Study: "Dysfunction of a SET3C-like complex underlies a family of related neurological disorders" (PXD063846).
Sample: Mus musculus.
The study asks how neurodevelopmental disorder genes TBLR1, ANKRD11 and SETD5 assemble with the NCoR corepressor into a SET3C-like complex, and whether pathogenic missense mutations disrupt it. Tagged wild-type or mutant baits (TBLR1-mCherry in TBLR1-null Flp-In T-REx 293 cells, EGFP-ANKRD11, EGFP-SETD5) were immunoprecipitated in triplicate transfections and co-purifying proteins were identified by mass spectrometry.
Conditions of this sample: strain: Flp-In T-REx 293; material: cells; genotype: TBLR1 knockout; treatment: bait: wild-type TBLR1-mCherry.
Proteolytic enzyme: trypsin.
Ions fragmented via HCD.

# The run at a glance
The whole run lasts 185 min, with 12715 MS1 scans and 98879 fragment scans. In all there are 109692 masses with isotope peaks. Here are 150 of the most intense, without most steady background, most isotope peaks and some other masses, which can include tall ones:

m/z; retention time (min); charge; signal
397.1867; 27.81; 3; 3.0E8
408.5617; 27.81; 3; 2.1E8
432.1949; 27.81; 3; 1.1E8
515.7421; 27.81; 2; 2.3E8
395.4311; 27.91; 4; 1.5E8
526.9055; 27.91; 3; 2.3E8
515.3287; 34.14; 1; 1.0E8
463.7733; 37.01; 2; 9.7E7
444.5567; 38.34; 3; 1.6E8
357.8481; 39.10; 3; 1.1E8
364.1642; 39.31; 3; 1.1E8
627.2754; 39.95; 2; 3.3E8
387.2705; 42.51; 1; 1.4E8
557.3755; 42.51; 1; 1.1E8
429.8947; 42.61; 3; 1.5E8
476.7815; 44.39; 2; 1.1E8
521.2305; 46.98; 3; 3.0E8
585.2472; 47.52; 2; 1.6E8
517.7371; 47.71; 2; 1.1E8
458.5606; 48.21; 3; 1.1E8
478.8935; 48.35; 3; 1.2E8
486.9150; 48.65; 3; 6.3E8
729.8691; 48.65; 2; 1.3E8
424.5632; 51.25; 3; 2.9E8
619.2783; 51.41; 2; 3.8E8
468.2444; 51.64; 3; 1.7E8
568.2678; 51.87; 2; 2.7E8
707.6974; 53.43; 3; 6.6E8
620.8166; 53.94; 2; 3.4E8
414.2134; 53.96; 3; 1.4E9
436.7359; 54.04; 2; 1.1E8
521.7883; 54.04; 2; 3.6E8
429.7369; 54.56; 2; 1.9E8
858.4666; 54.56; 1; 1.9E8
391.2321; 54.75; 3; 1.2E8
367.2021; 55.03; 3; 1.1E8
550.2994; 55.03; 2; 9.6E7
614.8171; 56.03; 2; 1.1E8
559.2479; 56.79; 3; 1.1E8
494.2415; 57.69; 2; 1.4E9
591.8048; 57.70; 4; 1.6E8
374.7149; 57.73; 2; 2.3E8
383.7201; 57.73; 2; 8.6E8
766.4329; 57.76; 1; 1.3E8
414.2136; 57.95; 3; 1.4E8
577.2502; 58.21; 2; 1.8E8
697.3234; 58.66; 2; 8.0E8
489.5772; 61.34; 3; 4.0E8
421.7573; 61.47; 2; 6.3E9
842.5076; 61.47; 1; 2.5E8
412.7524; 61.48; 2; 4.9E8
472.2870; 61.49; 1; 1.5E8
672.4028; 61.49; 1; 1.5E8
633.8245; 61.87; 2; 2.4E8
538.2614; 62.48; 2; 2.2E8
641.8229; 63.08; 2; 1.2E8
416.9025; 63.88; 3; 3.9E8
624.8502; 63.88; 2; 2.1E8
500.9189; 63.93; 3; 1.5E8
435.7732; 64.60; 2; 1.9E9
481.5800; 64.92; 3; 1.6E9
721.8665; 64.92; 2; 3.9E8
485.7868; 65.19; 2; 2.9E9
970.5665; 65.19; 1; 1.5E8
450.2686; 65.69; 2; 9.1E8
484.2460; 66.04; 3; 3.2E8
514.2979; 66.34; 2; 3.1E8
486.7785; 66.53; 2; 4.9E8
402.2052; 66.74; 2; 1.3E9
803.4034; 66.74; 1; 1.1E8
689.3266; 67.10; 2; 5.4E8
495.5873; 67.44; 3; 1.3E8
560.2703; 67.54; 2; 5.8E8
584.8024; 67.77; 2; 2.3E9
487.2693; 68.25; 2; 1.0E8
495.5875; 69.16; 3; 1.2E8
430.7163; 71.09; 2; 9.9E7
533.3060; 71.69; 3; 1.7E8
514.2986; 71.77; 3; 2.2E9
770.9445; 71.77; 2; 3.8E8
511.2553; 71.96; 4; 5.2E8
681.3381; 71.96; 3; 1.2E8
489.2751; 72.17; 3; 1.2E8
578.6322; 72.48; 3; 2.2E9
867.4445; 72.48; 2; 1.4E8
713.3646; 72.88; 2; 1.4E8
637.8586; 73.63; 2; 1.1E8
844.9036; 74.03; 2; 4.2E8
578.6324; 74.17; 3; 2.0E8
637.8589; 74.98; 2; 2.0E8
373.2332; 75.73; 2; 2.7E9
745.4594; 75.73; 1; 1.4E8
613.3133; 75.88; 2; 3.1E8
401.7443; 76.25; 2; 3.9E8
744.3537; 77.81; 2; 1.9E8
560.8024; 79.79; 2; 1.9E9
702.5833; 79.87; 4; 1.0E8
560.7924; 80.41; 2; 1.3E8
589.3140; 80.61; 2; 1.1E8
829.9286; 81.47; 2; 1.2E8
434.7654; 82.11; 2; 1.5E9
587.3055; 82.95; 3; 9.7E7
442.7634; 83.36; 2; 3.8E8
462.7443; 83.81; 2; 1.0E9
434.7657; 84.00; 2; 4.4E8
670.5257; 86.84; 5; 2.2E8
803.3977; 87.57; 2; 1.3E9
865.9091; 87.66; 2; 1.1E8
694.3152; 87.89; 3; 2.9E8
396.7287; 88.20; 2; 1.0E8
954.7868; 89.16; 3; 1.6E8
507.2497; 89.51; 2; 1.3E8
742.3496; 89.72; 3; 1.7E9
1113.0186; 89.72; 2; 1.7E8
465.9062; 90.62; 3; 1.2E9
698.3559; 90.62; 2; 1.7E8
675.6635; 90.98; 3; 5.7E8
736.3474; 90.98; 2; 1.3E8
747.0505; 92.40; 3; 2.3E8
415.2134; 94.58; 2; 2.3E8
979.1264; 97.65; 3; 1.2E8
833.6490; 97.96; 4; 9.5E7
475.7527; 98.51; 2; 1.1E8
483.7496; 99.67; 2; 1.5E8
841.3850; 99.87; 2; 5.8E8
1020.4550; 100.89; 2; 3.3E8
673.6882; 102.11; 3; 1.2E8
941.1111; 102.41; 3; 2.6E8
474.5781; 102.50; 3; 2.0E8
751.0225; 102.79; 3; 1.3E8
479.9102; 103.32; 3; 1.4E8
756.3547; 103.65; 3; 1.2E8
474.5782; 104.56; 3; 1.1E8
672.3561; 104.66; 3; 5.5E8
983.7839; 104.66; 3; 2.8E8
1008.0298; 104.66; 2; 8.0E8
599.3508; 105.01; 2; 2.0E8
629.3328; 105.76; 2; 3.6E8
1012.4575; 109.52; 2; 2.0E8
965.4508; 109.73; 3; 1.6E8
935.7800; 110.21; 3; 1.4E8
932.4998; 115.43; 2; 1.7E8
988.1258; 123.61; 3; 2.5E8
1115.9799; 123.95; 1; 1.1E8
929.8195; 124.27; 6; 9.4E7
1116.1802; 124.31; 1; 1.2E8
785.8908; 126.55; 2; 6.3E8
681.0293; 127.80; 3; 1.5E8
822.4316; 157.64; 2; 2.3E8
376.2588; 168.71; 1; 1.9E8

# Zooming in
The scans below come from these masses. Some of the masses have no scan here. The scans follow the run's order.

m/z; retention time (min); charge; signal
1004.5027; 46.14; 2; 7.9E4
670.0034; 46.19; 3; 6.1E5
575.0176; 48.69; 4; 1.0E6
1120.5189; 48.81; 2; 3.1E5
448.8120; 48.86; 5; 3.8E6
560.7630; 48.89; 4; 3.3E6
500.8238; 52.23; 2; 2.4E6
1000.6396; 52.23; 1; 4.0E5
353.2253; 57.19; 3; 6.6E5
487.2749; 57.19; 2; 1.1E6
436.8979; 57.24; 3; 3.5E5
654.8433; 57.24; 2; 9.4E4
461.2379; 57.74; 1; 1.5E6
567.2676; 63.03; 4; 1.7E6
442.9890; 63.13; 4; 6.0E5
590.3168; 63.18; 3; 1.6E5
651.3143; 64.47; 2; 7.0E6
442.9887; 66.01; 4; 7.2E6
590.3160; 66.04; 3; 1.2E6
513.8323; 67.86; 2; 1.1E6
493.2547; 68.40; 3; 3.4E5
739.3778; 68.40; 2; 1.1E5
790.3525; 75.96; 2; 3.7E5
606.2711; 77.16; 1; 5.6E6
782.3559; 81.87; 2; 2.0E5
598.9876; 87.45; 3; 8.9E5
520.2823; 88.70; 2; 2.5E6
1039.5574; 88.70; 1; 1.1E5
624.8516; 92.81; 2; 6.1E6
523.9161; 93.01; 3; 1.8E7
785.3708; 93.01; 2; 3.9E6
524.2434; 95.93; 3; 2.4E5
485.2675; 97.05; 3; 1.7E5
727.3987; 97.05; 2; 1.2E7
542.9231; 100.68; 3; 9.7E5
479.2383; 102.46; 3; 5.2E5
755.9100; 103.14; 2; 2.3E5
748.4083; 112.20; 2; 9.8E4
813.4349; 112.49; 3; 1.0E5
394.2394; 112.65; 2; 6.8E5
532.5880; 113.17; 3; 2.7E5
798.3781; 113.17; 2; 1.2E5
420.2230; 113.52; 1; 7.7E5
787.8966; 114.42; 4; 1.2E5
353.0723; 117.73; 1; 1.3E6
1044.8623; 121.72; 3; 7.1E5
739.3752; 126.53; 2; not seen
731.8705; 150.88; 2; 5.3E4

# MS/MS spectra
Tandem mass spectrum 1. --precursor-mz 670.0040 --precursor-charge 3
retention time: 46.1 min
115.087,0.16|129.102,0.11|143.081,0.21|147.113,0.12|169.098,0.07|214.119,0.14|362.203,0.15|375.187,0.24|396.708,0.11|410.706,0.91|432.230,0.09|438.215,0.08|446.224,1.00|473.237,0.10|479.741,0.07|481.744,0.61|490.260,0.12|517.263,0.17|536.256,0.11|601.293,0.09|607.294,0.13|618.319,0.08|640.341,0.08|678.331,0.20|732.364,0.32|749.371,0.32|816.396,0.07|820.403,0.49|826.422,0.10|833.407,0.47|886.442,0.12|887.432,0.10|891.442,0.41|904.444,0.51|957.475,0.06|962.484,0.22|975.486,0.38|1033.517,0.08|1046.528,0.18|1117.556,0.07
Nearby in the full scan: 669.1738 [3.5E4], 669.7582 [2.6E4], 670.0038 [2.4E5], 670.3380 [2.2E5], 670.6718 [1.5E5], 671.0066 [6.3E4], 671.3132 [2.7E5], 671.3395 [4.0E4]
Marked peaks:
- b10++, 446.224
- b9++, 410.706
- b11++, 481.744
- y9, 904.444
- b9, 820.403
- y8, 833.407
- b10, 891.442
- y10, 975.486
- y7, 732.364
- b8, 749.371
- b8++, 375.187
- b11, 962.484
- AA internal, 143.081
- b7, 678.331
- y11, 1046.528
- b12++, 517.263
- AA-CO internal, 115.087
- y4, 362.203
- AAA internal, 214.119
- b6, 607.294
- y9-H2O, 886.442
- y1, 147.113
- y5, 490.260
- b5, 536.256
- y1-H2O, 129.102
- y5-NH3, 473.237
- y6-NH3, 601.293
- b12, 1033.517
- y6, 618.319
- y12, 1117.556
- y10-H2O, 957.475
Ranking:
  AQQHAAAAAAAAAATNQQGSAK (prob. 0.99)

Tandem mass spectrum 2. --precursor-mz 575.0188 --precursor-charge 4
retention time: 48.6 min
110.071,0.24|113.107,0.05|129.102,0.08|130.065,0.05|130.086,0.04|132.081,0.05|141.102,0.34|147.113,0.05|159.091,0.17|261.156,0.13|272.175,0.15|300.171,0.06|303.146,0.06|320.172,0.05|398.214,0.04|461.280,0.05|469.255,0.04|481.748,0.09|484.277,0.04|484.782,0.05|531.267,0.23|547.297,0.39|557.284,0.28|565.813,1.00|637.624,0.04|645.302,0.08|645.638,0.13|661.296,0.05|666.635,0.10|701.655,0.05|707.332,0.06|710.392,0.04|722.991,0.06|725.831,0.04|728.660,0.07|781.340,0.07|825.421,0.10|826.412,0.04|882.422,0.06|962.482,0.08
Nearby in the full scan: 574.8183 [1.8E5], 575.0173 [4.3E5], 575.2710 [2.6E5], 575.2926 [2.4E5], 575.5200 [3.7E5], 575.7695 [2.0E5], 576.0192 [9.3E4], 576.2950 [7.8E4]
Marked peaks:
- H immonium, 110.071
- W immonium, 159.091
- a2, 272.175
- y2, 261.156
- y16+++, 666.635
- y7, 825.421
- y8++, 481.748
- y8, 962.482
- y1-H2O, 129.102
- y17+++, 728.660
- y13-NH3++, 781.340
- b2, 300.171
- y14++, 882.422
- y1, 147.113
- y6, 710.392
- y15+++, 637.624
- y3, 398.214
- y12++, 725.831
- y1-NH3, 130.086
- y4, 469.255
Ranking:
  IWSM[Oxidation]K[Carbamidomethyl]QDNC[Carbamidomethyl]VHDLQAHNK (prob. 0.60)
  [Carbamidomethyl]-IWSM[Oxidation]KQDNC[Carbamidomethyl]VHDLQAHNK (prob. 0.05)

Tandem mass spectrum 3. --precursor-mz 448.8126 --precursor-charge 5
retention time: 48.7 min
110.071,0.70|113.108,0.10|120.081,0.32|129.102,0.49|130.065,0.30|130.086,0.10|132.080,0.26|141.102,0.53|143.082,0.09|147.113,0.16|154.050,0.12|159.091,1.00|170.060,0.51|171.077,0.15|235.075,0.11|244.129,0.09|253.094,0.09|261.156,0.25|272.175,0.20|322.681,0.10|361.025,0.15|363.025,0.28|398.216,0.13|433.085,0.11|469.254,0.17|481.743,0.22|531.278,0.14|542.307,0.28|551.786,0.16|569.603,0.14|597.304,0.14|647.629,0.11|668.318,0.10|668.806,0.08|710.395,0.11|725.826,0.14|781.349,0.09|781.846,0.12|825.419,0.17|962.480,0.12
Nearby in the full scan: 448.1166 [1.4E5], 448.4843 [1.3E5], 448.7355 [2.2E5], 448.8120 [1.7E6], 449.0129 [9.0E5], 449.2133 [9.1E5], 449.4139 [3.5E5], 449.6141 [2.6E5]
Marked peaks:
- W immonium, 159.091
- H immonium, 110.071
- y1-H2O, 129.102
- y2, 261.156
- y8++, 481.743
- a2, 272.175
- y7, 825.419
- y4, 469.254
- y1, 147.113
- y5, 597.304
- y14+++, 569.603
- y9++, 531.278
- y12++, 725.826
- y3, 398.216
- y8, 962.480
- y13-NH3++ 13C, 781.846
- y6, 710.395
- y16+++, 647.629
- SM[Oxidation] internal, 235.075
- y1-NH3, 130.086
- y11++, 668.318
- y2-NH3, 244.129
- y13-NH3++, 781.349
- HD internal, 253.094
Ranking:
  IWSM[Oxidation]KQDNC[Carbamidomethyl]VHDLQAHNK (prob. 0.98)

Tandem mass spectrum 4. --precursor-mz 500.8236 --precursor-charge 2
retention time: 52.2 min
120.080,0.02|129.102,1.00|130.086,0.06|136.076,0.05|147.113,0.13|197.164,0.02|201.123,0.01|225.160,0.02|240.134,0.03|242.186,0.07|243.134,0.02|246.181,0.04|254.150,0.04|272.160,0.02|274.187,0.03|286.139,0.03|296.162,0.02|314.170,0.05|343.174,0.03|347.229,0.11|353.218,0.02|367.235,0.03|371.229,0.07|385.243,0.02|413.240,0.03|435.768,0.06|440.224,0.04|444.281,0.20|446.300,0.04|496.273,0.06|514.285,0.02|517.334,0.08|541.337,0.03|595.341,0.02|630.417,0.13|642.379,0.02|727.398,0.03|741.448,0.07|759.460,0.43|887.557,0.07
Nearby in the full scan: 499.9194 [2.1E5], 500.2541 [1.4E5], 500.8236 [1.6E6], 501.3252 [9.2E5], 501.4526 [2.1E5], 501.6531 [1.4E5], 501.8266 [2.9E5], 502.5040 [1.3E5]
Marked peaks:
- y1-H2O, 129.102
- y7, 759.460
- y8++, 444.281
- y1, 147.113
- y6, 630.417
- y3, 347.229
- y5, 517.334
- y8, 887.557
- y7-H2O, 741.448
- b2, 242.186
- b3, 371.229
- y8-NH3++, 435.768
- y1-NH3, 130.086
- EIA internal, 314.170
- y2, 246.181
- y4, 446.300
- AVT-H2O internal, 254.150
- EIAV internal, 413.240
- IAVT internal, 385.243
- b3-H2O, 353.218
- AVT internal, 272.160
- b2-NH3, 225.160
- EI internal, 243.134
- EIA-H2O internal, 296.162
- VT internal, 201.123
Ranking:
  IKEIAVTVK (prob. 0.99)

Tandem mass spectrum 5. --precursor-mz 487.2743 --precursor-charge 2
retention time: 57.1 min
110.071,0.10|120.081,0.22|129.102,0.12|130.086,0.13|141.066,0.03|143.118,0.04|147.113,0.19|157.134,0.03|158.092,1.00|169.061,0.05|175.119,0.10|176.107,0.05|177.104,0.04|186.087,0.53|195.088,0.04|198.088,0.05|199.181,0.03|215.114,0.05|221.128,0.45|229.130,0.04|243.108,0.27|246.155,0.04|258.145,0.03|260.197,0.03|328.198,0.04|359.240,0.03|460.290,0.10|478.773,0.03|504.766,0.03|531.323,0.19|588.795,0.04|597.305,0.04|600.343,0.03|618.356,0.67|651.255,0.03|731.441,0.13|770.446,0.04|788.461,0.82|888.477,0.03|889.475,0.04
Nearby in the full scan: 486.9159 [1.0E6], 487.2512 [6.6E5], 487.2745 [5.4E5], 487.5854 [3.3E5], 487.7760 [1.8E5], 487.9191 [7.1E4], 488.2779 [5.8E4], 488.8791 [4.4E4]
Marked peaks:
- a2, 158.092
- y8, 788.461
- y6, 618.356
- b2, 186.087
- b3, 243.108
- y5, 531.323
- y7, 731.441
- y1, 175.119
- y4, 460.290
- a3, 215.114
- y2-NH3, 229.130
- y2, 246.155
- y8-H2O, 770.446
- y6-H2O, 600.343
- y3, 359.240
- GLS internal, 258.145
Ranking:
  [Carbamidomethyl]-GAGLSATIAR (prob. 0.65)

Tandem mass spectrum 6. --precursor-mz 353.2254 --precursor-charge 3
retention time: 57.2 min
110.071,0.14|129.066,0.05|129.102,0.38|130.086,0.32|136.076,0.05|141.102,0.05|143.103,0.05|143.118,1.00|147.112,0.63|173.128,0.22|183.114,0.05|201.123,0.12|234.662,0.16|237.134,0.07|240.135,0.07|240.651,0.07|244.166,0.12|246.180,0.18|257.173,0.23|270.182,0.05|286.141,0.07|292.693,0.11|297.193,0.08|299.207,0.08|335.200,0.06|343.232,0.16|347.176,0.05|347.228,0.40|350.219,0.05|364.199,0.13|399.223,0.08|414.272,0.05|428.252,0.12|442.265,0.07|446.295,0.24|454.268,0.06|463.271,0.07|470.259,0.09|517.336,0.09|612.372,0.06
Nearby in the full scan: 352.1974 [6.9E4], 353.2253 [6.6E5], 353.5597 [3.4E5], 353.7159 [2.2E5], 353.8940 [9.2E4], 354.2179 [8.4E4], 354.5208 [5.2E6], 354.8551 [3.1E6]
Relative to scan 4, the neutral mass is about 57.02 Da heavier. Shared peaks include that scan's y1, y2, y3, y4 and y5. Shifted by that mass: that scan's b2 to 299.207, b3 to 428.252.
Marked peaks:
- a1, 143.118
- y1, 147.112
- y3, 347.228
- y1-H2O, 129.102
- y1-NH3, 130.086
- y4, 446.295
- VT-CO internal, 173.128
- y2, 246.180
- VT internal, 201.123
- b3, 428.252
- y5, 517.336
- b2, 299.207
- KEIA internal, 442.265
- b5, 612.372
- VT-H2O internal, 183.114
- b2-H2O++, 141.102
Ranking:
  [Carbamidomethyl]-IKEIAVTVK (prob. 0.60)
  IK[Carbamidomethyl]EIAVTVK (prob. 0.15)

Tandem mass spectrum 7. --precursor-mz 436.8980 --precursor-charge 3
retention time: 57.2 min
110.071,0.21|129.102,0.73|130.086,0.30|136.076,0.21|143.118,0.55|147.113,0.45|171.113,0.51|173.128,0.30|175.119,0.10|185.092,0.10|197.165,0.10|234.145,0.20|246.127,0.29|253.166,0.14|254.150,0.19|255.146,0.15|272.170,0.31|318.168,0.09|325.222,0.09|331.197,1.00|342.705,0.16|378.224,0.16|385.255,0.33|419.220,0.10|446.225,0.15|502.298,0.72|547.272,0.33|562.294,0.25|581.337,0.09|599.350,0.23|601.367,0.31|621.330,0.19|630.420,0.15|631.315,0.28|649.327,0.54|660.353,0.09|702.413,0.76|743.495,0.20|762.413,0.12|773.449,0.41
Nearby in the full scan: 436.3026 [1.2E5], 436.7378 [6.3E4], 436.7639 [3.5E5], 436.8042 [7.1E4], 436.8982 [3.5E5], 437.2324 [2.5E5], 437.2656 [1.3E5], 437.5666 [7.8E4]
Marked peaks:
- y3, 331.197
- y1-H2O, 129.102
- b5, 649.327
- y1, 147.113
- y5, 547.272
- y1-NH3, 130.086
- b5-H2O, 631.315
- b4, 562.294
- Y immonium, 136.076
- y2, 234.145
- y4, 446.225
- b2-NH3, 253.166
- b6, 762.413
- y6, 660.353
Ranking:
  IRYESLTDPSK (prob. 0.99)

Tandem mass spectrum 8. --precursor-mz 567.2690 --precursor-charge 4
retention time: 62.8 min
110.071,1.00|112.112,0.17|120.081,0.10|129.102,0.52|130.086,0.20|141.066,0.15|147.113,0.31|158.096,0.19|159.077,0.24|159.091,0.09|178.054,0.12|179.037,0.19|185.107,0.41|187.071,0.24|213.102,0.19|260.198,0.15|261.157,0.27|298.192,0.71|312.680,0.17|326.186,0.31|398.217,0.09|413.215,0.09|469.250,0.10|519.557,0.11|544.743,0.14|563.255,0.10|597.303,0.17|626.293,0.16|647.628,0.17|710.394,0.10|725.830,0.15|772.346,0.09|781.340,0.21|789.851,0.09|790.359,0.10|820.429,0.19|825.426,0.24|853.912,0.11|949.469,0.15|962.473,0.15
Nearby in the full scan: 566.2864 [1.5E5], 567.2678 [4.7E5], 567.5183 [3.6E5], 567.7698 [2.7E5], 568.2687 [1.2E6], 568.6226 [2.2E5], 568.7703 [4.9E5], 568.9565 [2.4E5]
Relative to scan 3, the neutral mass is about 26.02 Da heavier. The peaks in common include scan 3's y3, y4, y5, y6, y7, y8, y12++ and y16+++.
Marked peaks:
- H immonium, 110.071
- a2, 298.192
- y1-H2O, 129.102
- y1, 147.113
- b2, 326.186
- y2, 261.157
- y7, 825.426
- y13-NH3++, 781.340
- y1-NH3, 130.086
- a1, 112.112
- y5, 597.303
- y16+++, 647.628
- y8, 962.473
- y12++, 725.830
- y14++, 853.912
- b12+++, 519.557
- y6, 710.394
- y13++ 13C, 790.359
- y4, 469.250
- y13++, 789.851
- y3, 398.217
- b3, 413.215
- W immonium, 159.091
Ranking:
  [Delta:H(2)C(2)]-IWSM[Oxidation]KQDNC[Carbamidomethyl]VHDLQAHNK (prob. 0.85)

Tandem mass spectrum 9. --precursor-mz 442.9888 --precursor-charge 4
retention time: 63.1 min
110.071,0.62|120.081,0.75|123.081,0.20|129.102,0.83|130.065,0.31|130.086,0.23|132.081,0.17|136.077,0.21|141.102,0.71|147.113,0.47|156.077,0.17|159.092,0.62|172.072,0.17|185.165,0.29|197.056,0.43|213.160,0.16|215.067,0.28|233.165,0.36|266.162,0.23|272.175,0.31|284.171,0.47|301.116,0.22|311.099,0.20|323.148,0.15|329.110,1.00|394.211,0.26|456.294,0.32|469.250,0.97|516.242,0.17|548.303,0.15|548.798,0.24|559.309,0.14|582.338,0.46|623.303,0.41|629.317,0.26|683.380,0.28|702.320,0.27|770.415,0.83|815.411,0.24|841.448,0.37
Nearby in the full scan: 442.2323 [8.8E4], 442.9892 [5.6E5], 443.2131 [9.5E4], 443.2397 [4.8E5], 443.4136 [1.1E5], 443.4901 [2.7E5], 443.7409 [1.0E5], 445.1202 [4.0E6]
Marked peaks:
- y4, 469.250
- y7, 770.415
- y1-H2O, 129.102
- H immonium, 110.071
- W immonium, 159.092
- y2, 284.171
- y1, 147.113
- y5, 582.338
- y8, 841.448
- a2, 272.175
- y6, 683.380
- b7, 815.411
- y2-H2O, 266.162
- y1-NH3, 130.086
- GQH internal, 323.148
Ranking:
  IWTKDGNLASTLGQHK (prob. 0.99)

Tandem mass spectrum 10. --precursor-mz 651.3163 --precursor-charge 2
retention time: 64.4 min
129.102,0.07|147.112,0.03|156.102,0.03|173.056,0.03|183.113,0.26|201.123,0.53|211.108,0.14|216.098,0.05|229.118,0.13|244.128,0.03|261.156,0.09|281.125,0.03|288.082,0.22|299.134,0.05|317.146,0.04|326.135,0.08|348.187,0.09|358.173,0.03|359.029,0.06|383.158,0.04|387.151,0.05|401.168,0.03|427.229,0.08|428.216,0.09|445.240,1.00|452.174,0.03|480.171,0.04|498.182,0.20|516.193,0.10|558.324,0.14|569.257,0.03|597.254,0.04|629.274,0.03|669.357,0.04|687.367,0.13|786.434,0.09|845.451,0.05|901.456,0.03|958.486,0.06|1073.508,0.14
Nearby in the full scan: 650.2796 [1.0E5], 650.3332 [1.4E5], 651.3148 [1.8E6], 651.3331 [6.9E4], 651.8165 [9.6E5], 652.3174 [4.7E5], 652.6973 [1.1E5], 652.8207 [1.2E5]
Marked peaks:
- y4, 445.240
- a2, 201.123
- DGD internal, 288.082
- b5-H2O, 498.182
- y10, 1073.508
- b2-H2O, 211.108
- y5, 558.324
- y6, 687.367
- b2, 229.118
- b5, 516.193
- y2, 261.156
- y7, 786.434
- y3, 348.187
- y4-NH3, 428.216
- b3-H2O, 326.135
- y4-H2O, 427.229
- y1-H2O, 129.102
- y9, 958.486
- PSN internal, 299.134
- VDGD internal, 387.151
- b4-H2O, 383.158
- b6-H2O, 597.254
- y6-H2O, 669.357
- y1, 147.112
- DG internal, 173.056
- y8, 901.456
- y2-NH3, 244.128
- PSN-H2O internal, 281.125
- b4, 401.168
Ranking:
  EVDGDVEIPSNK (prob. 0.99)

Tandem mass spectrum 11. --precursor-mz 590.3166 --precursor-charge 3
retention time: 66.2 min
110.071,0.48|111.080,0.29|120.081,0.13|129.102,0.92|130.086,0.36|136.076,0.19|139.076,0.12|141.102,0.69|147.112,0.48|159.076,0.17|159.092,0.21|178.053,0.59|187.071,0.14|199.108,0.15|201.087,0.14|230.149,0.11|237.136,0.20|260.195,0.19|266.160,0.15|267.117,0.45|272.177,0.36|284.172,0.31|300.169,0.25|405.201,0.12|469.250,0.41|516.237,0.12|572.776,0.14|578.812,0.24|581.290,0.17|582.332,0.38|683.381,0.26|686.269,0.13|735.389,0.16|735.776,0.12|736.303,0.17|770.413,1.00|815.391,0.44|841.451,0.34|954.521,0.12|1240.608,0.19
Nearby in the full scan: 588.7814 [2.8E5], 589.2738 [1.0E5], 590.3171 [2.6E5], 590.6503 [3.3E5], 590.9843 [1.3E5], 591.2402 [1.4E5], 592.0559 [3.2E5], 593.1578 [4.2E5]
The same neutral mass as scan 9, at another charge, but 3 min later. The peaks in common include that scan's y1, y2, y4, y5, y6, y7 and y8.
Marked peaks:
- y7, 770.413
- y1-H2O, 129.102
- H immonium, 110.071
- y1, 147.112
- b7, 815.391
- y4, 469.250
- y5, 582.332
- y1-NH3, 130.086
- a2, 272.177
- y8, 841.451
- y2, 284.172
- y6, 683.381
- b2, 300.169
- W immonium, 159.092
- y12, 1240.608
- AS internal, 159.076
- y14++, 735.389
- y2-H2O, 266.160
- y9, 954.521
- TK internal, 230.149
Ranking:
  IWTKDGNLASTLGQHK (prob. 0.99)

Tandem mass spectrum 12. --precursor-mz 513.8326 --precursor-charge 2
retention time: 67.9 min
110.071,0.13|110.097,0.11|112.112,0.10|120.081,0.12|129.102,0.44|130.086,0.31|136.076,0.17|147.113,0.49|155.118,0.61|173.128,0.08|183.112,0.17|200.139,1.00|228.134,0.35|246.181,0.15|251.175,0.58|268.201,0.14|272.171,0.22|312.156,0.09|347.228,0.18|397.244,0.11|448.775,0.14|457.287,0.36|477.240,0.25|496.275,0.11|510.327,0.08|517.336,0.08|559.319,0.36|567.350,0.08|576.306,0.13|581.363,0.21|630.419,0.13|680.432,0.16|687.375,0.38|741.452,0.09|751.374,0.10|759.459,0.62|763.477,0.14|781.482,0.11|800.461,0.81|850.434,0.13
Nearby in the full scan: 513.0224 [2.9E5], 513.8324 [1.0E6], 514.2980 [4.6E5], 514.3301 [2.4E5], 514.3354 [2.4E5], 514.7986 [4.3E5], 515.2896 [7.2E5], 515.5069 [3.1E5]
Against scan 4, this peptide measures about 26.02 Da heavier. Recurring here: that scan's y1, y2, y3, y5, y6 and y7. Moved by the same mass: scan 4's b2 to 268.201, b3 to 397.244.
Marked peaks:
- y7, 759.459
- b2-NH3, 251.175
- y1, 147.113
- y1-H2O, 129.102
- y1-NH3, 130.086
- b5, 581.363
- y3, 347.228
- b6, 680.432
- y2, 246.181
- b7-H2O, 763.477
- b2, 268.201
- y6, 630.419
- b3, 397.244
- b7, 781.482
- a1, 112.112
- y7-H2O, 741.452
- b4, 510.327
- y5, 517.336
Ranking:
  [Delta:H(2)C(2)]-IKEIAVTVK (prob. 0.85)

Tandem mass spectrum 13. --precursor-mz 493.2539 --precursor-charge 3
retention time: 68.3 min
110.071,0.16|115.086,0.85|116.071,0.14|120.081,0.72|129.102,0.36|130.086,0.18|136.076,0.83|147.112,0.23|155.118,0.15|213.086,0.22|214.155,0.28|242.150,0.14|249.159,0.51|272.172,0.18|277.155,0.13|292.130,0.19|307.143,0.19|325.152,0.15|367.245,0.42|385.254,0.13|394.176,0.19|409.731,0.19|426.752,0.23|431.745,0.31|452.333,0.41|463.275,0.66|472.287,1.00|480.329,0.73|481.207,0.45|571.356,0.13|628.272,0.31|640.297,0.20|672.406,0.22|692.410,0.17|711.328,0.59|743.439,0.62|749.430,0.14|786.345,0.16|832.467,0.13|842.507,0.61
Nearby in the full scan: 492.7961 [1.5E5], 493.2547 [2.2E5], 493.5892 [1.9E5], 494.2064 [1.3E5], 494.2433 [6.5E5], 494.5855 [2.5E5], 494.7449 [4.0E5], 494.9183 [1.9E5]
Marked peaks:
- b4, 480.329
- F immonium, 120.081
- y4, 481.207
- b3, 367.245
- a4, 452.333
- y1-H2O, 129.102
- y5, 628.272
- y1, 147.112
- y2, 307.143
- y3, 394.176
- y1-NH3, 130.086
- b6, 692.410
- y7, 786.345
- b7, 749.430
- b8-H2O, 832.467
Ranking:
  RPLLPDGTFSSC[Carbamidomethyl]K (prob. 0.99)

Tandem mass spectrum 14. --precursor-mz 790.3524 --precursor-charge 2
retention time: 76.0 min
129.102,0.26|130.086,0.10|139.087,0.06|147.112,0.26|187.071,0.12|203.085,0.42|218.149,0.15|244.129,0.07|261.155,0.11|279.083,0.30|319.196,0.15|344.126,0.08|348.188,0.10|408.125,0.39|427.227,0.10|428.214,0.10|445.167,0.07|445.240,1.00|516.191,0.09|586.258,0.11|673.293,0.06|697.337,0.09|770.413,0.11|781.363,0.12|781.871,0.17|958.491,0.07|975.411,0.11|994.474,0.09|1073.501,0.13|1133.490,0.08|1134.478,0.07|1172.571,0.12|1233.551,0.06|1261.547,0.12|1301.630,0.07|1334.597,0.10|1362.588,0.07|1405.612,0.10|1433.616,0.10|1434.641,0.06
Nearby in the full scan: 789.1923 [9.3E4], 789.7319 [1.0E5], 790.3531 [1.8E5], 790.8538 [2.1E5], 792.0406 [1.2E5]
Marked peaks:
- y4, 445.240
- b3, 408.125
- b2, 279.083
- y1-H2O, 129.102
- y1, 147.112
- parent-H2O++ 13C, 781.871
- y10, 1073.501
- parent-H2O++, 781.363
- y11, 1172.571
- y2, 261.155
- y4-H2O, 427.227
- y4-NH3, 428.214
- y1-NH3, 130.086
- y3, 348.188
- b13, 1433.616
- b3-CH4SO, 344.126
- y12, 1301.630
- y2-NH3, 244.129
- y9, 958.491
Ranking:
  MM[Oxidation]EVDGDVEIPSNK (prob. 0.50)
  M[Oxidation]MEVDGDVEIPSNK (prob. 0.50)

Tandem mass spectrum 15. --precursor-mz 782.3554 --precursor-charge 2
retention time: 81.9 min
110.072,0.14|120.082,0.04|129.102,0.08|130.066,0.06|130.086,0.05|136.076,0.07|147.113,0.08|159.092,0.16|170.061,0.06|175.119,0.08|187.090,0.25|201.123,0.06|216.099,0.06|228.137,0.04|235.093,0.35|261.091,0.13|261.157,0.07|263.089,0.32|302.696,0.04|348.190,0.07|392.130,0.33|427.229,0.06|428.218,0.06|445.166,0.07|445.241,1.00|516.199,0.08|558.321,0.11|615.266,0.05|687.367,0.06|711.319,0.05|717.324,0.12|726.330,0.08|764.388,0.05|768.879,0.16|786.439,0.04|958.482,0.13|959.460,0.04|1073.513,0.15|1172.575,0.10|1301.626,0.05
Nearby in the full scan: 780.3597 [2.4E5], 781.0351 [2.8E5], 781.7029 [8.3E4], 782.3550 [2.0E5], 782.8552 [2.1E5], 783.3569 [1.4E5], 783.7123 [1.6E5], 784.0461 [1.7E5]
Compared with scan 10, the neutral mass is about 262.08 Da heavier. The peaks in common include scan 10's y2, y3, y4, y5, y6, y7, y9 and y10.
Marked peaks:
- y4, 445.241
- a2, 235.093
- b3, 392.130
- b2, 263.089
- y10, 1073.513
- ME internal, 261.091
- y9, 958.482
- y5, 558.321
- y11, 1172.575
- y1, 147.113
- y1-H2O, 129.102
- y3, 348.190
- y2, 261.157
- y6, 687.367
- y4-NH3, 428.218
- y4-H2O, 427.229
- y12, 1301.626
- y1-NH3, 130.086
- y7, 786.439
Ranking:
  MMEVDGDVEIPSNK (prob. 0.99)

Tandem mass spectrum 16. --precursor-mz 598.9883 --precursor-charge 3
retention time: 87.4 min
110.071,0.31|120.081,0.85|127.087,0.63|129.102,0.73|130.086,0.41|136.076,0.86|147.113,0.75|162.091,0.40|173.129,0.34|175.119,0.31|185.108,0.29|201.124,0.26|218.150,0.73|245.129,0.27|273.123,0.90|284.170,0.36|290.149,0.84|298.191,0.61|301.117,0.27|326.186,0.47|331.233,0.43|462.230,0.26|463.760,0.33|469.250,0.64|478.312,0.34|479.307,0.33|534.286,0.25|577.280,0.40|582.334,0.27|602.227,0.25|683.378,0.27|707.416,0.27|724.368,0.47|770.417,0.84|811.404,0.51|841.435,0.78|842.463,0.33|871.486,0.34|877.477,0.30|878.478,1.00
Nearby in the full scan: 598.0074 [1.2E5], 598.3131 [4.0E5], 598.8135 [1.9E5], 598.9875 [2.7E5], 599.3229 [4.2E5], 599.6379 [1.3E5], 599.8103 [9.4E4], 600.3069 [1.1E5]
Compared with scan 11, this peptide measures about 26.02 Da heavier. The peaks in common include that scan's y1, y2, y4, y5, y6 and y7. Shifted by that mass: scan 11's b2 to 326.186.
Marked peaks:
- y7, 770.417
- y1, 147.113
- y1-H2O, 129.102
- y4, 469.250
- a2, 298.191
- b2, 326.186
- y1-NH3, 130.086
- y2, 284.170
- H immonium, 110.071
- y5, 582.334
- y6, 683.378
Ranking:
  [Delta:H(2)C(2)]-IWTKDGNLASTLGQHK (prob. 0.80)

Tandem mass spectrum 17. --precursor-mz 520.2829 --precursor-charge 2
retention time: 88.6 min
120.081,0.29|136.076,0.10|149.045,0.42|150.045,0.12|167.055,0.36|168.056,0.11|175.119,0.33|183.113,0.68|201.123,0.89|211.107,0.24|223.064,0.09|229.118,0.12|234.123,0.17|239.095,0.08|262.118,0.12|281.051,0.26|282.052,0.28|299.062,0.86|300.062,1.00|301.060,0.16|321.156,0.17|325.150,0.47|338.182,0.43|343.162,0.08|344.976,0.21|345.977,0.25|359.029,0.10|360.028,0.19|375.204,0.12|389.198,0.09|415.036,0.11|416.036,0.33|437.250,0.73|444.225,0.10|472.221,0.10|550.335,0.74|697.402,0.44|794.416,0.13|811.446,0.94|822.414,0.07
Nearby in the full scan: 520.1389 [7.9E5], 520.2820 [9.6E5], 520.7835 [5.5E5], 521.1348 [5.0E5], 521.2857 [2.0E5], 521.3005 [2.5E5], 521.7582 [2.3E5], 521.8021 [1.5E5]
Marked peaks:
- y6, 811.446
- a2, 201.123
- y4, 550.335
- y3, 437.250
- b3-H2O, 325.150
- y5, 697.402
- y2, 338.182
- y1, 175.119
- F immonium, 120.081
- b2-H2O, 211.107
- y2-NH3, 321.156
- NF-CO internal, 234.123
- y6-NH3, 794.416
- b2, 229.118
- NF internal, 262.118
- NFL internal, 375.204
- b4-H2O, 472.221
- Y immonium, 136.076
- b3, 343.162
Ranking:
  EVNFLVYR (prob. 0.99)

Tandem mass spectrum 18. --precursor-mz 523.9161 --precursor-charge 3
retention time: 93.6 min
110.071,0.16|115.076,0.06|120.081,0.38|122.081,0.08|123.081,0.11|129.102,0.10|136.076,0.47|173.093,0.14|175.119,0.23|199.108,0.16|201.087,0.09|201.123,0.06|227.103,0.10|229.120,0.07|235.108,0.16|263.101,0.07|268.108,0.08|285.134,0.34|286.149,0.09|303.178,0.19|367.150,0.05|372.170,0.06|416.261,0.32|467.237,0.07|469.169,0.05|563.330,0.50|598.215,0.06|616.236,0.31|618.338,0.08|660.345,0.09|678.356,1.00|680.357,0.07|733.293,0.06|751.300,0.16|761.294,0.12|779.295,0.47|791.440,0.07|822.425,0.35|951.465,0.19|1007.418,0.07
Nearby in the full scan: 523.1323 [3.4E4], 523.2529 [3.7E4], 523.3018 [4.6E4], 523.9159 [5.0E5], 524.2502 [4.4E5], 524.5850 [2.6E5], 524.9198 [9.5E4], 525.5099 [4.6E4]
Marked peaks:
- y5, 678.356
- y4, 563.330
- Y immonium, 136.076
- b6, 779.295
- F immonium, 120.081
- b2, 285.134
- y3, 416.261
- b5, 616.236
- y1, 175.119
- y2, 303.178
- a6, 751.300
- DF-CO internal, 235.108
- H immonium, 110.071
- b6-H2O, 761.294
- y2-NH3, 286.149
- y5-H2O, 660.345
- y6, 791.440
- ID internal, 229.120
- b8, 1007.418
- DF internal, 263.101
- b3, 372.170
- ID-CO internal, 201.123
- HSED internal, 469.169
Ranking:
  FHSEDYIDFLQR (prob. 0.99)

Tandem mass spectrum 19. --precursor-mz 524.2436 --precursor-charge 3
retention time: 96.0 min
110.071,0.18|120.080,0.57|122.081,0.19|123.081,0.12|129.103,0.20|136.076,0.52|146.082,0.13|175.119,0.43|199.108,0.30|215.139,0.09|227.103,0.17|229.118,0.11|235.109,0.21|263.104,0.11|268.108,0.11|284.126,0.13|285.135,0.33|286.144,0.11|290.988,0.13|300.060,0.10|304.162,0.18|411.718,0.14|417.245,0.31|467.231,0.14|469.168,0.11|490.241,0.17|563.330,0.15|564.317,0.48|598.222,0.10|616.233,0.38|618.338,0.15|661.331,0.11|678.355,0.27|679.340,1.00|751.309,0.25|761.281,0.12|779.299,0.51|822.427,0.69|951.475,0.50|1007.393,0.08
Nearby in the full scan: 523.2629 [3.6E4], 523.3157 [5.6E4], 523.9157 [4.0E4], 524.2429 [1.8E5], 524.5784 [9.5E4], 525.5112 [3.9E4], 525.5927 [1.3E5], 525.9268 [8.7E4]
Relative to scan 18, this peptide measures about 0.98 Da heavier. Shared peaks include scan 18's b2, b5, b6 and y1. Moved by the same mass: that scan's y2 to 304.162, y3 to 417.245, y4 to 564.317, y5 to 679.340.
Marked peaks:
- y5, 679.340
- F immonium, 120.080
- Y immonium, 136.076
- b6, 779.299
- y4, 564.317
- y1, 175.119
- b5, 616.233
- b2, 285.135
- y3, 417.245
- a6, 751.309
- DF-CO internal, 235.109
- H immonium, 110.071
- y2, 304.162
- b6-H2O, 761.281
- DF internal, 263.104
- ID internal, 229.118
- y5-H2O, 661.331
- HSED internal, 469.168
- b5-H2O, 598.222
Ranking:
  FHSEDYIDFLQ[Deamidated]R (prob. 0.99)

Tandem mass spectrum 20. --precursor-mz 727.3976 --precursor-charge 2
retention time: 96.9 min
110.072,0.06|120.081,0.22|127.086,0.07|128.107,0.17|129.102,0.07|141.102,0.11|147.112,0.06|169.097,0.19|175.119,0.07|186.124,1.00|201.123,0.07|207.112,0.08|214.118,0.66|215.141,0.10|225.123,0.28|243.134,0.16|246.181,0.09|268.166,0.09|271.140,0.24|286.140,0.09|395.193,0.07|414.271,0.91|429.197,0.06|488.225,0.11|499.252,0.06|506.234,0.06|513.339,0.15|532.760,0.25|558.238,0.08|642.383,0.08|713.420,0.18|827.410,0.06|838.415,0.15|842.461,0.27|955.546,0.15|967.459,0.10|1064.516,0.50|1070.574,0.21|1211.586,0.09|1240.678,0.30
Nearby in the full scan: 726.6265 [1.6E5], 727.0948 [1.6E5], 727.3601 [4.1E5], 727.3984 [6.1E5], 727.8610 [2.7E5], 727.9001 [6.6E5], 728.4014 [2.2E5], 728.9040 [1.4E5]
Marked peaks:
- a2, 186.124
- y4, 414.271
- b2, 214.118
- y12, 1240.678
- IE-H2O internal, 225.123
- y8, 842.461
- b3, 271.140
- y10, 1070.574
- PA internal, 169.097
- y7, 713.420
- IE internal, 243.134
- y9, 955.546
- y5, 513.339
- PA-CO internal, 141.102
- VPA internal, 268.166
- y2, 246.181
- GLD internal, 286.140
- y6, 642.383
- y1-H2O, 129.102
- y1, 147.112
- b5, 499.252
- DIEA internal, 429.197
Ranking:
  NVGLDIEAEVPAVK (prob. 0.99)

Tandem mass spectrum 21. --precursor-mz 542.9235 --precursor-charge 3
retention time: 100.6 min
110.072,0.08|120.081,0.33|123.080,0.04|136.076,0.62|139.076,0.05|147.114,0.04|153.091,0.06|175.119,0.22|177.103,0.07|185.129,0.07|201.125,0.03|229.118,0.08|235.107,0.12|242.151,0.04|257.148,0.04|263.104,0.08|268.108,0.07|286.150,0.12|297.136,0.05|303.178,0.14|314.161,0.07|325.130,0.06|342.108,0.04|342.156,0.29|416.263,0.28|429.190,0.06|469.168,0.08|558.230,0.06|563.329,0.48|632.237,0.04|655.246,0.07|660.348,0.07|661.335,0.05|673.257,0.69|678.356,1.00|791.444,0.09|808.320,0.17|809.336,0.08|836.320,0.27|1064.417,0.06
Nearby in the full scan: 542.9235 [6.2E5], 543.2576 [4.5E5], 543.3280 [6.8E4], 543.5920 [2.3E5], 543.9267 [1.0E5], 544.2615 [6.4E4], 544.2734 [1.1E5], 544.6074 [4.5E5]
Marked peaks:
- y5, 678.356
- b5, 673.257
- Y immonium, 136.076
- y4, 563.329
- F immonium, 120.081
- b2, 342.156
- y3, 416.263
- b6, 836.320
- y1, 175.119
- a6, 808.320
- y2, 303.178
- DF-CO internal, 235.107
- y2-NH3, 286.150
- y6, 791.444
- H immonium, 110.072
- HSED internal, 469.168
- DF internal, 263.104
- ID internal, 229.118
- a1, 177.103
- a2, 314.161
- b5-H2O, 655.246
- y5-H2O, 660.348
- b3, 429.190
- b4, 558.230
- y5-NH3, 661.335
- LQ internal, 242.151
- ID-CO internal, 201.125
Ranking:
  [Carbamidomethyl]-FHSEDYIDFLQR (prob. 0.50)
  FH[Carbamidomethyl]SEDYIDFLQR (prob. 0.25)

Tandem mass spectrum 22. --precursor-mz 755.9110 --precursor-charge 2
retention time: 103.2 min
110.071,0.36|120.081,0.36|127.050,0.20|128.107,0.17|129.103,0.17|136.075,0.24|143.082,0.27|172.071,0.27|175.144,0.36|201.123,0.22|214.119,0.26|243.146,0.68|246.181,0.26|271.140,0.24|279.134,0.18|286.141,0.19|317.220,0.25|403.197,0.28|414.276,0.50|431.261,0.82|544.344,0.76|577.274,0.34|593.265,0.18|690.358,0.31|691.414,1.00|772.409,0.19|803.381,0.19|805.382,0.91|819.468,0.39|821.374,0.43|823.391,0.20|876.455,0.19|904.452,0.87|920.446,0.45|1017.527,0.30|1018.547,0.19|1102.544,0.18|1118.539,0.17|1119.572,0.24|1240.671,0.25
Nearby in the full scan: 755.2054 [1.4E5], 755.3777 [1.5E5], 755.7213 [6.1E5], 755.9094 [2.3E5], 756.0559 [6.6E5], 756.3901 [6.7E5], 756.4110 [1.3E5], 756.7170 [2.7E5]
Marked peaks: no ion series assigned
Ranking: no peptide assigned

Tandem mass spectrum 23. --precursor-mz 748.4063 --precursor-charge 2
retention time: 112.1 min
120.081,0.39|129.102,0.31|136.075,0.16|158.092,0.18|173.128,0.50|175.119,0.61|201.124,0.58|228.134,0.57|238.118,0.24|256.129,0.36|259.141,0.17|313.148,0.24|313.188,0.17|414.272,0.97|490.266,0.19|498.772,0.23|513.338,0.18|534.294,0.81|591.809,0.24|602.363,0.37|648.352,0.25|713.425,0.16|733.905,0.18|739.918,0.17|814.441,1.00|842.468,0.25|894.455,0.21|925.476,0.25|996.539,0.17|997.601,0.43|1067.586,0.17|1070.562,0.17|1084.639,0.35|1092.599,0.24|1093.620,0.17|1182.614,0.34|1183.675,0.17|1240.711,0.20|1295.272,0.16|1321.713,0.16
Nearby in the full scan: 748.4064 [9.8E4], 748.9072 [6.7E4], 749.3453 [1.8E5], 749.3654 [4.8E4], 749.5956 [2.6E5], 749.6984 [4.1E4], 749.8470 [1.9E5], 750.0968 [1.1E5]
Against scan 20, the neutral mass is about 42.02 Da heavier. Shared peaks include scan 20's y4, y5, y7, y8 and y10. Moved by the same mass: scan 20's b2 to 256.129.
Marked peaks:
- y4, 414.272
- a2, 228.134
- b2, 256.129
- y1-H2O, 129.102
- y8, 842.468
- b3, 313.148
- b2-H2O, 238.118
- y5, 513.338
- y11, 1183.675
- y10, 1070.562
- y13-H2O, 1321.713
- y7, 713.425
Ranking:
  [Acetyl]-NVGLDIEAEVPAVK (prob. 0.75)

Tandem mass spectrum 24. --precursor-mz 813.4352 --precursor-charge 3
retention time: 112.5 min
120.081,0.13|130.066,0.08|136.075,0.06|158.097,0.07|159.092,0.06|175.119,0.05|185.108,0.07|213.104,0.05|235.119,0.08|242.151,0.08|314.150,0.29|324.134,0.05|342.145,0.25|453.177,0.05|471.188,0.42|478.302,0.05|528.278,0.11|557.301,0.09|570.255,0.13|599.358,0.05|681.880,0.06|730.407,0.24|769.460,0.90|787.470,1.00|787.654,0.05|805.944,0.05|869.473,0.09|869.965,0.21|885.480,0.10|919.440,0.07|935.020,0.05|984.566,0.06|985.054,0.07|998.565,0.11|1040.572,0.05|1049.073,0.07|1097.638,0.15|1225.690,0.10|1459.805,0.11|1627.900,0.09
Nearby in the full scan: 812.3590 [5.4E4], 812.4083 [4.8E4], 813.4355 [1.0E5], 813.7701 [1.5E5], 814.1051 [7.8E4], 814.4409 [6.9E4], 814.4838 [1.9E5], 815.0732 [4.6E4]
Marked peaks:
- b3, 471.188
- a2, 314.150
- b2, 342.145
- y13++, 730.407
- y16-NH3++, 869.965
- y10, 1097.638
- b4, 570.255
- y13, 1459.805
- y9, 998.565
- y8, 885.480
- y11, 1225.690
- y5, 557.301
- y16-H2O++, 869.473
- y15, 1627.900
- PH internal, 235.119
- LQ internal, 242.151
- y19++, 1049.073
- W immonium, 159.092
- y18++, 984.566
- y12++, 681.880
- y17++, 935.020
- y1, 175.119
- y15-NH3++, 805.944
- y19-NH3++, 1040.572
- b3-H2O, 453.177
- b2-H2O, 324.134
Ranking:
  [Delta:H(2)C(2)]-EWEVLQPAPHQVITNLPEGVR (prob. 0.90)

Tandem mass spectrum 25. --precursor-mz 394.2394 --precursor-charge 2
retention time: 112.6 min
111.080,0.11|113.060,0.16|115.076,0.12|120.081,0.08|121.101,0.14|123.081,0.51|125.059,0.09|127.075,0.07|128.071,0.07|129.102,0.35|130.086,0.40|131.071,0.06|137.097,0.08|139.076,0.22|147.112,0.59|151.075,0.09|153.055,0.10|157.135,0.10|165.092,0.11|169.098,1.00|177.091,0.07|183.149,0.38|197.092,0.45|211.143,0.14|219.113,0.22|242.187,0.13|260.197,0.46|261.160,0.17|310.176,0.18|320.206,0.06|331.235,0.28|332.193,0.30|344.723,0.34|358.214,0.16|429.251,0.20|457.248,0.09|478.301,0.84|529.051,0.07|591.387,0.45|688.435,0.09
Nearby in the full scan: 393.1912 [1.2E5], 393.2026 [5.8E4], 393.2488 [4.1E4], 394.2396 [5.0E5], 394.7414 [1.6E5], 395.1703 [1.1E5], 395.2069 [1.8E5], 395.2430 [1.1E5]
Marked peaks:
- a2, 169.098
- y4, 478.301
- y1, 147.112
- y2, 260.197
- b2, 197.092
- y5, 591.387
- y1-NH3, 130.086
- PI-CO internal, 183.149
- y1-H2O, 129.102
- y6++, 344.723
- y3, 331.235
- FA internal, 219.113
- a4, 429.251
- b3, 310.176
- IF internal, 261.160
- PIF internal, 358.214
- PI internal, 211.143
- y2-H2O, 242.187
- b4, 457.248
- y6, 688.435
- F immonium, 120.081
Ranking:
  [Acetyl]-GPIFALK (prob. 0.85)

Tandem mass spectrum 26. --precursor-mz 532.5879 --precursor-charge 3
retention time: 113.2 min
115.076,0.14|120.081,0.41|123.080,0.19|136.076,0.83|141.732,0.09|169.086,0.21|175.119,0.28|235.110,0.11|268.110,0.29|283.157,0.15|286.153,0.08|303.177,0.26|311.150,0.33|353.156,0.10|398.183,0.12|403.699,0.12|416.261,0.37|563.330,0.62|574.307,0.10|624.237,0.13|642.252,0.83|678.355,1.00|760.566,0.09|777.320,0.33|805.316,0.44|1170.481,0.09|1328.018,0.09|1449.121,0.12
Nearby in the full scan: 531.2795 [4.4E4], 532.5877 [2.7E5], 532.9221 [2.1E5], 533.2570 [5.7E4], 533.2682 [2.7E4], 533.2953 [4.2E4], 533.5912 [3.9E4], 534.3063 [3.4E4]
Against scan 18, this peptide measures about 26.02 Da heavier. Shared peaks include scan 18's y1, y2, y3, y4 and y5. Shifted by that mass: scan 18's b2 to 311.150, b3 to 398.183, b5 to 642.252, b6 to 805.316.
Marked peaks:
- y5, 678.355
- b5, 642.252
- Y immonium, 136.076
- y4, 563.330
- b6, 805.316
- F immonium, 120.081
- y3, 416.261
- a6, 777.320
- b2, 311.150
- y1, 175.119
- y2, 303.177
- a2, 283.157
- b5-H2O, 624.237
- b3, 398.183
- y2-NH3, 286.153
Ranking:
  [Delta:H(2)C(2)]-FHSEDYIDFLQR (prob. 0.85)

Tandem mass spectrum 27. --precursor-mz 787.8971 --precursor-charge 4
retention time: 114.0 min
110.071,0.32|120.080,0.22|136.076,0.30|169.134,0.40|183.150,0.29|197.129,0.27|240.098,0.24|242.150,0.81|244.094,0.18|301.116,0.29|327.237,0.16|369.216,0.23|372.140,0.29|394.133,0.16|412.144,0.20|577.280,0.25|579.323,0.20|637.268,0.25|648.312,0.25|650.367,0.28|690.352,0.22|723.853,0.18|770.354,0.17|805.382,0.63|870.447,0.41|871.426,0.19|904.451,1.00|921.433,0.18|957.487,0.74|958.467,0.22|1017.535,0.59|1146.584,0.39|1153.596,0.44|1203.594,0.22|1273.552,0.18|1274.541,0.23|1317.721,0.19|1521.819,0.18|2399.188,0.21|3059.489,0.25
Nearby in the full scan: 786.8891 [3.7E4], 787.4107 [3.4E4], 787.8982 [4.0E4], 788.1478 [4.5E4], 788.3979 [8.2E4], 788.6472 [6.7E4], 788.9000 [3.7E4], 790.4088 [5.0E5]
Marked peaks:
- b3, 242.150
- y8, 957.487
- y10, 1153.596
- y7, 870.447
- Y immonium, 136.076
- y5, 650.367
- y28-H2O, 3059.489
- PIGT internal, 369.216
- y4, 579.323
- y14, 1521.819
Ranking:
  AAVIPPM[Oxidation]VSC[Carbamidomethyl]TPC[Carbamidomethyl]NIPIGTPVSGYALYQR (prob. 0.90)

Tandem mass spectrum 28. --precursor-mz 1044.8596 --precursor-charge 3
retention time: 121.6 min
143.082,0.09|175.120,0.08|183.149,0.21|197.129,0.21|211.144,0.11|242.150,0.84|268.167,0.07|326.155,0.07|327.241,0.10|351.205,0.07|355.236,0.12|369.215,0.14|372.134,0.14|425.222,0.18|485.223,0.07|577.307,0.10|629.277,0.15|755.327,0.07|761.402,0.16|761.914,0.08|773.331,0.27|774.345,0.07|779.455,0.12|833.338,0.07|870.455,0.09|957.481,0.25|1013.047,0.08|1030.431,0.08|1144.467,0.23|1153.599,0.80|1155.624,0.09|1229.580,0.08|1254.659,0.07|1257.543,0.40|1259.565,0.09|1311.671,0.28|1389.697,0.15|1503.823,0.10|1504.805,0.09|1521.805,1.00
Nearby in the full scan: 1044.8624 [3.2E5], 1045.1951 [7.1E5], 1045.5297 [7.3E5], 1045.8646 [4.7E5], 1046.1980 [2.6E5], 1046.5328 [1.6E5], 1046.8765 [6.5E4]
Against scan 27, the neutral mass is about 16.00 Da lighter. The peaks in common include that scan's b3, y7, y8, y10 and y14.
Marked peaks:
- y14, 1521.805
- b3, 242.150
- y10, 1153.599
- y12, 1311.671
- y8, 957.481
- IP-CO internal, 183.149
- PV internal, 197.129
- PPMV internal, 425.222
- y14++, 761.402
- y25++, 1389.697
- PC[Carbamidomethyl]N internal, 372.134
- PIGT internal, 369.215
- b4, 355.236
- b8, 779.455
- IP internal, 211.144
- y14-H2O, 1503.823
- a4, 327.241
- y10++, 577.307
- y7, 870.455
- y14-NH3, 1504.805
- b2, 143.082
- y1, 175.120
- PC[Carbamidomethyl]NI internal, 485.223
- PIG internal, 268.167
- PPM internal, 326.155
- y11, 1254.659
Ranking:
  AAVIPPMVSC[Carbamidomethyl]TPC[Carbamidomethyl]NIPIGTPVSGYALYQR (prob. 0.90)

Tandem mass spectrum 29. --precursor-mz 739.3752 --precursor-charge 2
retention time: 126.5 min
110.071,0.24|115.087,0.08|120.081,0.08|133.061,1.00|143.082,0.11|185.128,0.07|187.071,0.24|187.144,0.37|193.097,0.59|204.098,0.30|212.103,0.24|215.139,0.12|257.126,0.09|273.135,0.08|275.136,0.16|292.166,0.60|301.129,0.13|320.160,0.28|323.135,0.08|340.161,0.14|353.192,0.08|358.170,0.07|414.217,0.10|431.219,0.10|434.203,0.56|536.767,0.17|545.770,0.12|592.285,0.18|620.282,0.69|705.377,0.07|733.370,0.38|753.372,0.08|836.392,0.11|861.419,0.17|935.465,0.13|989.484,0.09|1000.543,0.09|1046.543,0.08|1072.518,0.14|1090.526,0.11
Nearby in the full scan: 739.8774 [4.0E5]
Marked peaks:
- y1, 133.061
- b4, 620.282
- a2, 292.166
- a1, 193.097
- b3, 434.203
- b5, 733.370
- TI-CO internal, 187.144
- y2, 204.098
- b2, 320.160
- y2-NH3, 187.071
- a4, 592.285
- b6, 861.419
- y3, 275.136
- QQT-H2O internal, 340.161
- b8-H2O, 1072.518
- NW internal, 301.129
- TI internal, 215.139
- AA internal, 143.082
- b8, 1090.526
- NWI internal, 414.217
- y3-H2O, 257.126
- b7, 989.484
- AA-CO internal, 115.087
- NW-CO internal, 273.135
- IA internal, 185.128
- QQT internal, 358.170
Ranking:
  [Carbamidomethyl]-YVNWIQQTIAAN (prob. 0.75)

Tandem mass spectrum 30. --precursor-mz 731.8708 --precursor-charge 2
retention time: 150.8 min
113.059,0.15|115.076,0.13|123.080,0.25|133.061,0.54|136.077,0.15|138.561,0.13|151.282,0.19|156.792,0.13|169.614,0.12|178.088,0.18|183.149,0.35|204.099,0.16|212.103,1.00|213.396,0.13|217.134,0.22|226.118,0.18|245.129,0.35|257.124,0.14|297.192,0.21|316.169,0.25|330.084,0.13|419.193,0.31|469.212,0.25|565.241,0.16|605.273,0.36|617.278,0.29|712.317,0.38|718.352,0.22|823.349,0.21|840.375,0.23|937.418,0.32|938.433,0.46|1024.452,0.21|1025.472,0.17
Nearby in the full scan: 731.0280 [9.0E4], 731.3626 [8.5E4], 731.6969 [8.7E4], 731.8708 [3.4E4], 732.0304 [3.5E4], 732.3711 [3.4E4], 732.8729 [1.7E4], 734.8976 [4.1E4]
Marked peaks:
- y1, 133.061
- b4, 605.273
- b3, 419.193
- b5, 718.352
- a1, 178.088
- y2, 204.099
- Y immonium, 136.077
- y3-H2O, 257.124
Ranking:
  [Acetyl]-YVNWIQQTIAAN (prob. 0.40)

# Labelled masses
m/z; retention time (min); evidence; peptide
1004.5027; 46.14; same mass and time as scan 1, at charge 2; AQQHAAAAAAAAAATNQQGSAK
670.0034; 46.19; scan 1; AQQHAAAAAAAAAATNQQGSAK
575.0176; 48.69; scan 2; IWSM[Oxidation]K[Carbamidomethyl]QDNC[Carbamidomethyl]VHDLQAHNK (uncertain)
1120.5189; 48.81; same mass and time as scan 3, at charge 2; IWSM[Oxidation]KQDNC[Carbamidomethyl]VHDLQAHNK
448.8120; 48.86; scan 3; IWSM[Oxidation]KQDNC[Carbamidomethyl]VHDLQAHNK
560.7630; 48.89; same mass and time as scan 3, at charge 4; IWSM[Oxidation]KQDNC[Carbamidomethyl]VHDLQAHNK
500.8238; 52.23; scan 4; IKEIAVTVK
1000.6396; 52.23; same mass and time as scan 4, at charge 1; IKEIAVTVK
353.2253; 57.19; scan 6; [Carbamidomethyl]-IKEIAVTVK (uncertain)
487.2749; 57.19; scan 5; [Carbamidomethyl]-GAGLSATIAR (uncertain)
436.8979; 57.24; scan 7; IRYESLTDPSK
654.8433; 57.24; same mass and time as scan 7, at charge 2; IRYESLTDPSK
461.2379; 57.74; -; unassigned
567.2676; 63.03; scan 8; [Delta:H(2)C(2)]-IWSM[Oxidation]KQDNC[Carbamidomethyl]VHDLQAHNK
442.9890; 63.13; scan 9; IWTKDGNLASTLGQHK
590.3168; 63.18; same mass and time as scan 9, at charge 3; IWTKDGNLASTLGQHK
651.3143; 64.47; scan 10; EVDGDVEIPSNK
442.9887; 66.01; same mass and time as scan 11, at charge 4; IWTKDGNLASTLGQHK
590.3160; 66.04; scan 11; IWTKDGNLASTLGQHK
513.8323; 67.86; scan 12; [Delta:H(2)C(2)]-IKEIAVTVK
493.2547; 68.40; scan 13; RPLLPDGTFSSC[Carbamidomethyl]K
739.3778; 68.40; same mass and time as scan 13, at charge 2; RPLLPDGTFSSC[Carbamidomethyl]K
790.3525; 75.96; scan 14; MM[Oxidation]EVDGDVEIPSNK (site uncertain)
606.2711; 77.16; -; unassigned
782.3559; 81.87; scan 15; MMEVDGDVEIPSNK
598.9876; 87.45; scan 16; [Delta:H(2)C(2)]-IWTKDGNLASTLGQHK (uncertain)
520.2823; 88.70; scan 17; EVNFLVYR
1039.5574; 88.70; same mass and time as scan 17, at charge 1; EVNFLVYR
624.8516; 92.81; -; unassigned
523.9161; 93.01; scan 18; FHSEDYIDFLQR
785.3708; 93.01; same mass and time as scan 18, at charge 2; FHSEDYIDFLQR
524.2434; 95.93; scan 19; FHSEDYIDFLQ[Deamidated]R
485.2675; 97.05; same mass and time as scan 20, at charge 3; NVGLDIEAEVPAVK
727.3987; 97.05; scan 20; NVGLDIEAEVPAVK
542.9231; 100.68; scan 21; [Carbamidomethyl]-FHSEDYIDFLQR (only a guess)
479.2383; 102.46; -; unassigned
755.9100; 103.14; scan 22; unassigned
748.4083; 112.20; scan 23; [Acetyl]-NVGLDIEAEVPAVK (uncertain)
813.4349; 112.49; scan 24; [Delta:H(2)C(2)]-EWEVLQPAPHQVITNLPEGVR
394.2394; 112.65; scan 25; [Acetyl]-GPIFALK
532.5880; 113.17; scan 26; [Delta:H(2)C(2)]-FHSEDYIDFLQR
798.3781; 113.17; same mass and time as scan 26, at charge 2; [Delta:H(2)C(2)]-FHSEDYIDFLQR
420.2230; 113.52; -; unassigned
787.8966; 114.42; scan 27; AAVIPPM[Oxidation]VSC[Carbamidomethyl]TPC[Carbamidomethyl]NIPIGTPVSGYALYQR
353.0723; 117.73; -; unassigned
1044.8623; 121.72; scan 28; AAVIPPMVSC[Carbamidomethyl]TPC[Carbamidomethyl]NIPIGTPVSGYALYQR
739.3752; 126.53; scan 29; [Carbamidomethyl]-YVNWIQQTIAAN (uncertain)
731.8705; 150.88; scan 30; [Acetyl]-YVNWIQQTIAAN (only a guess)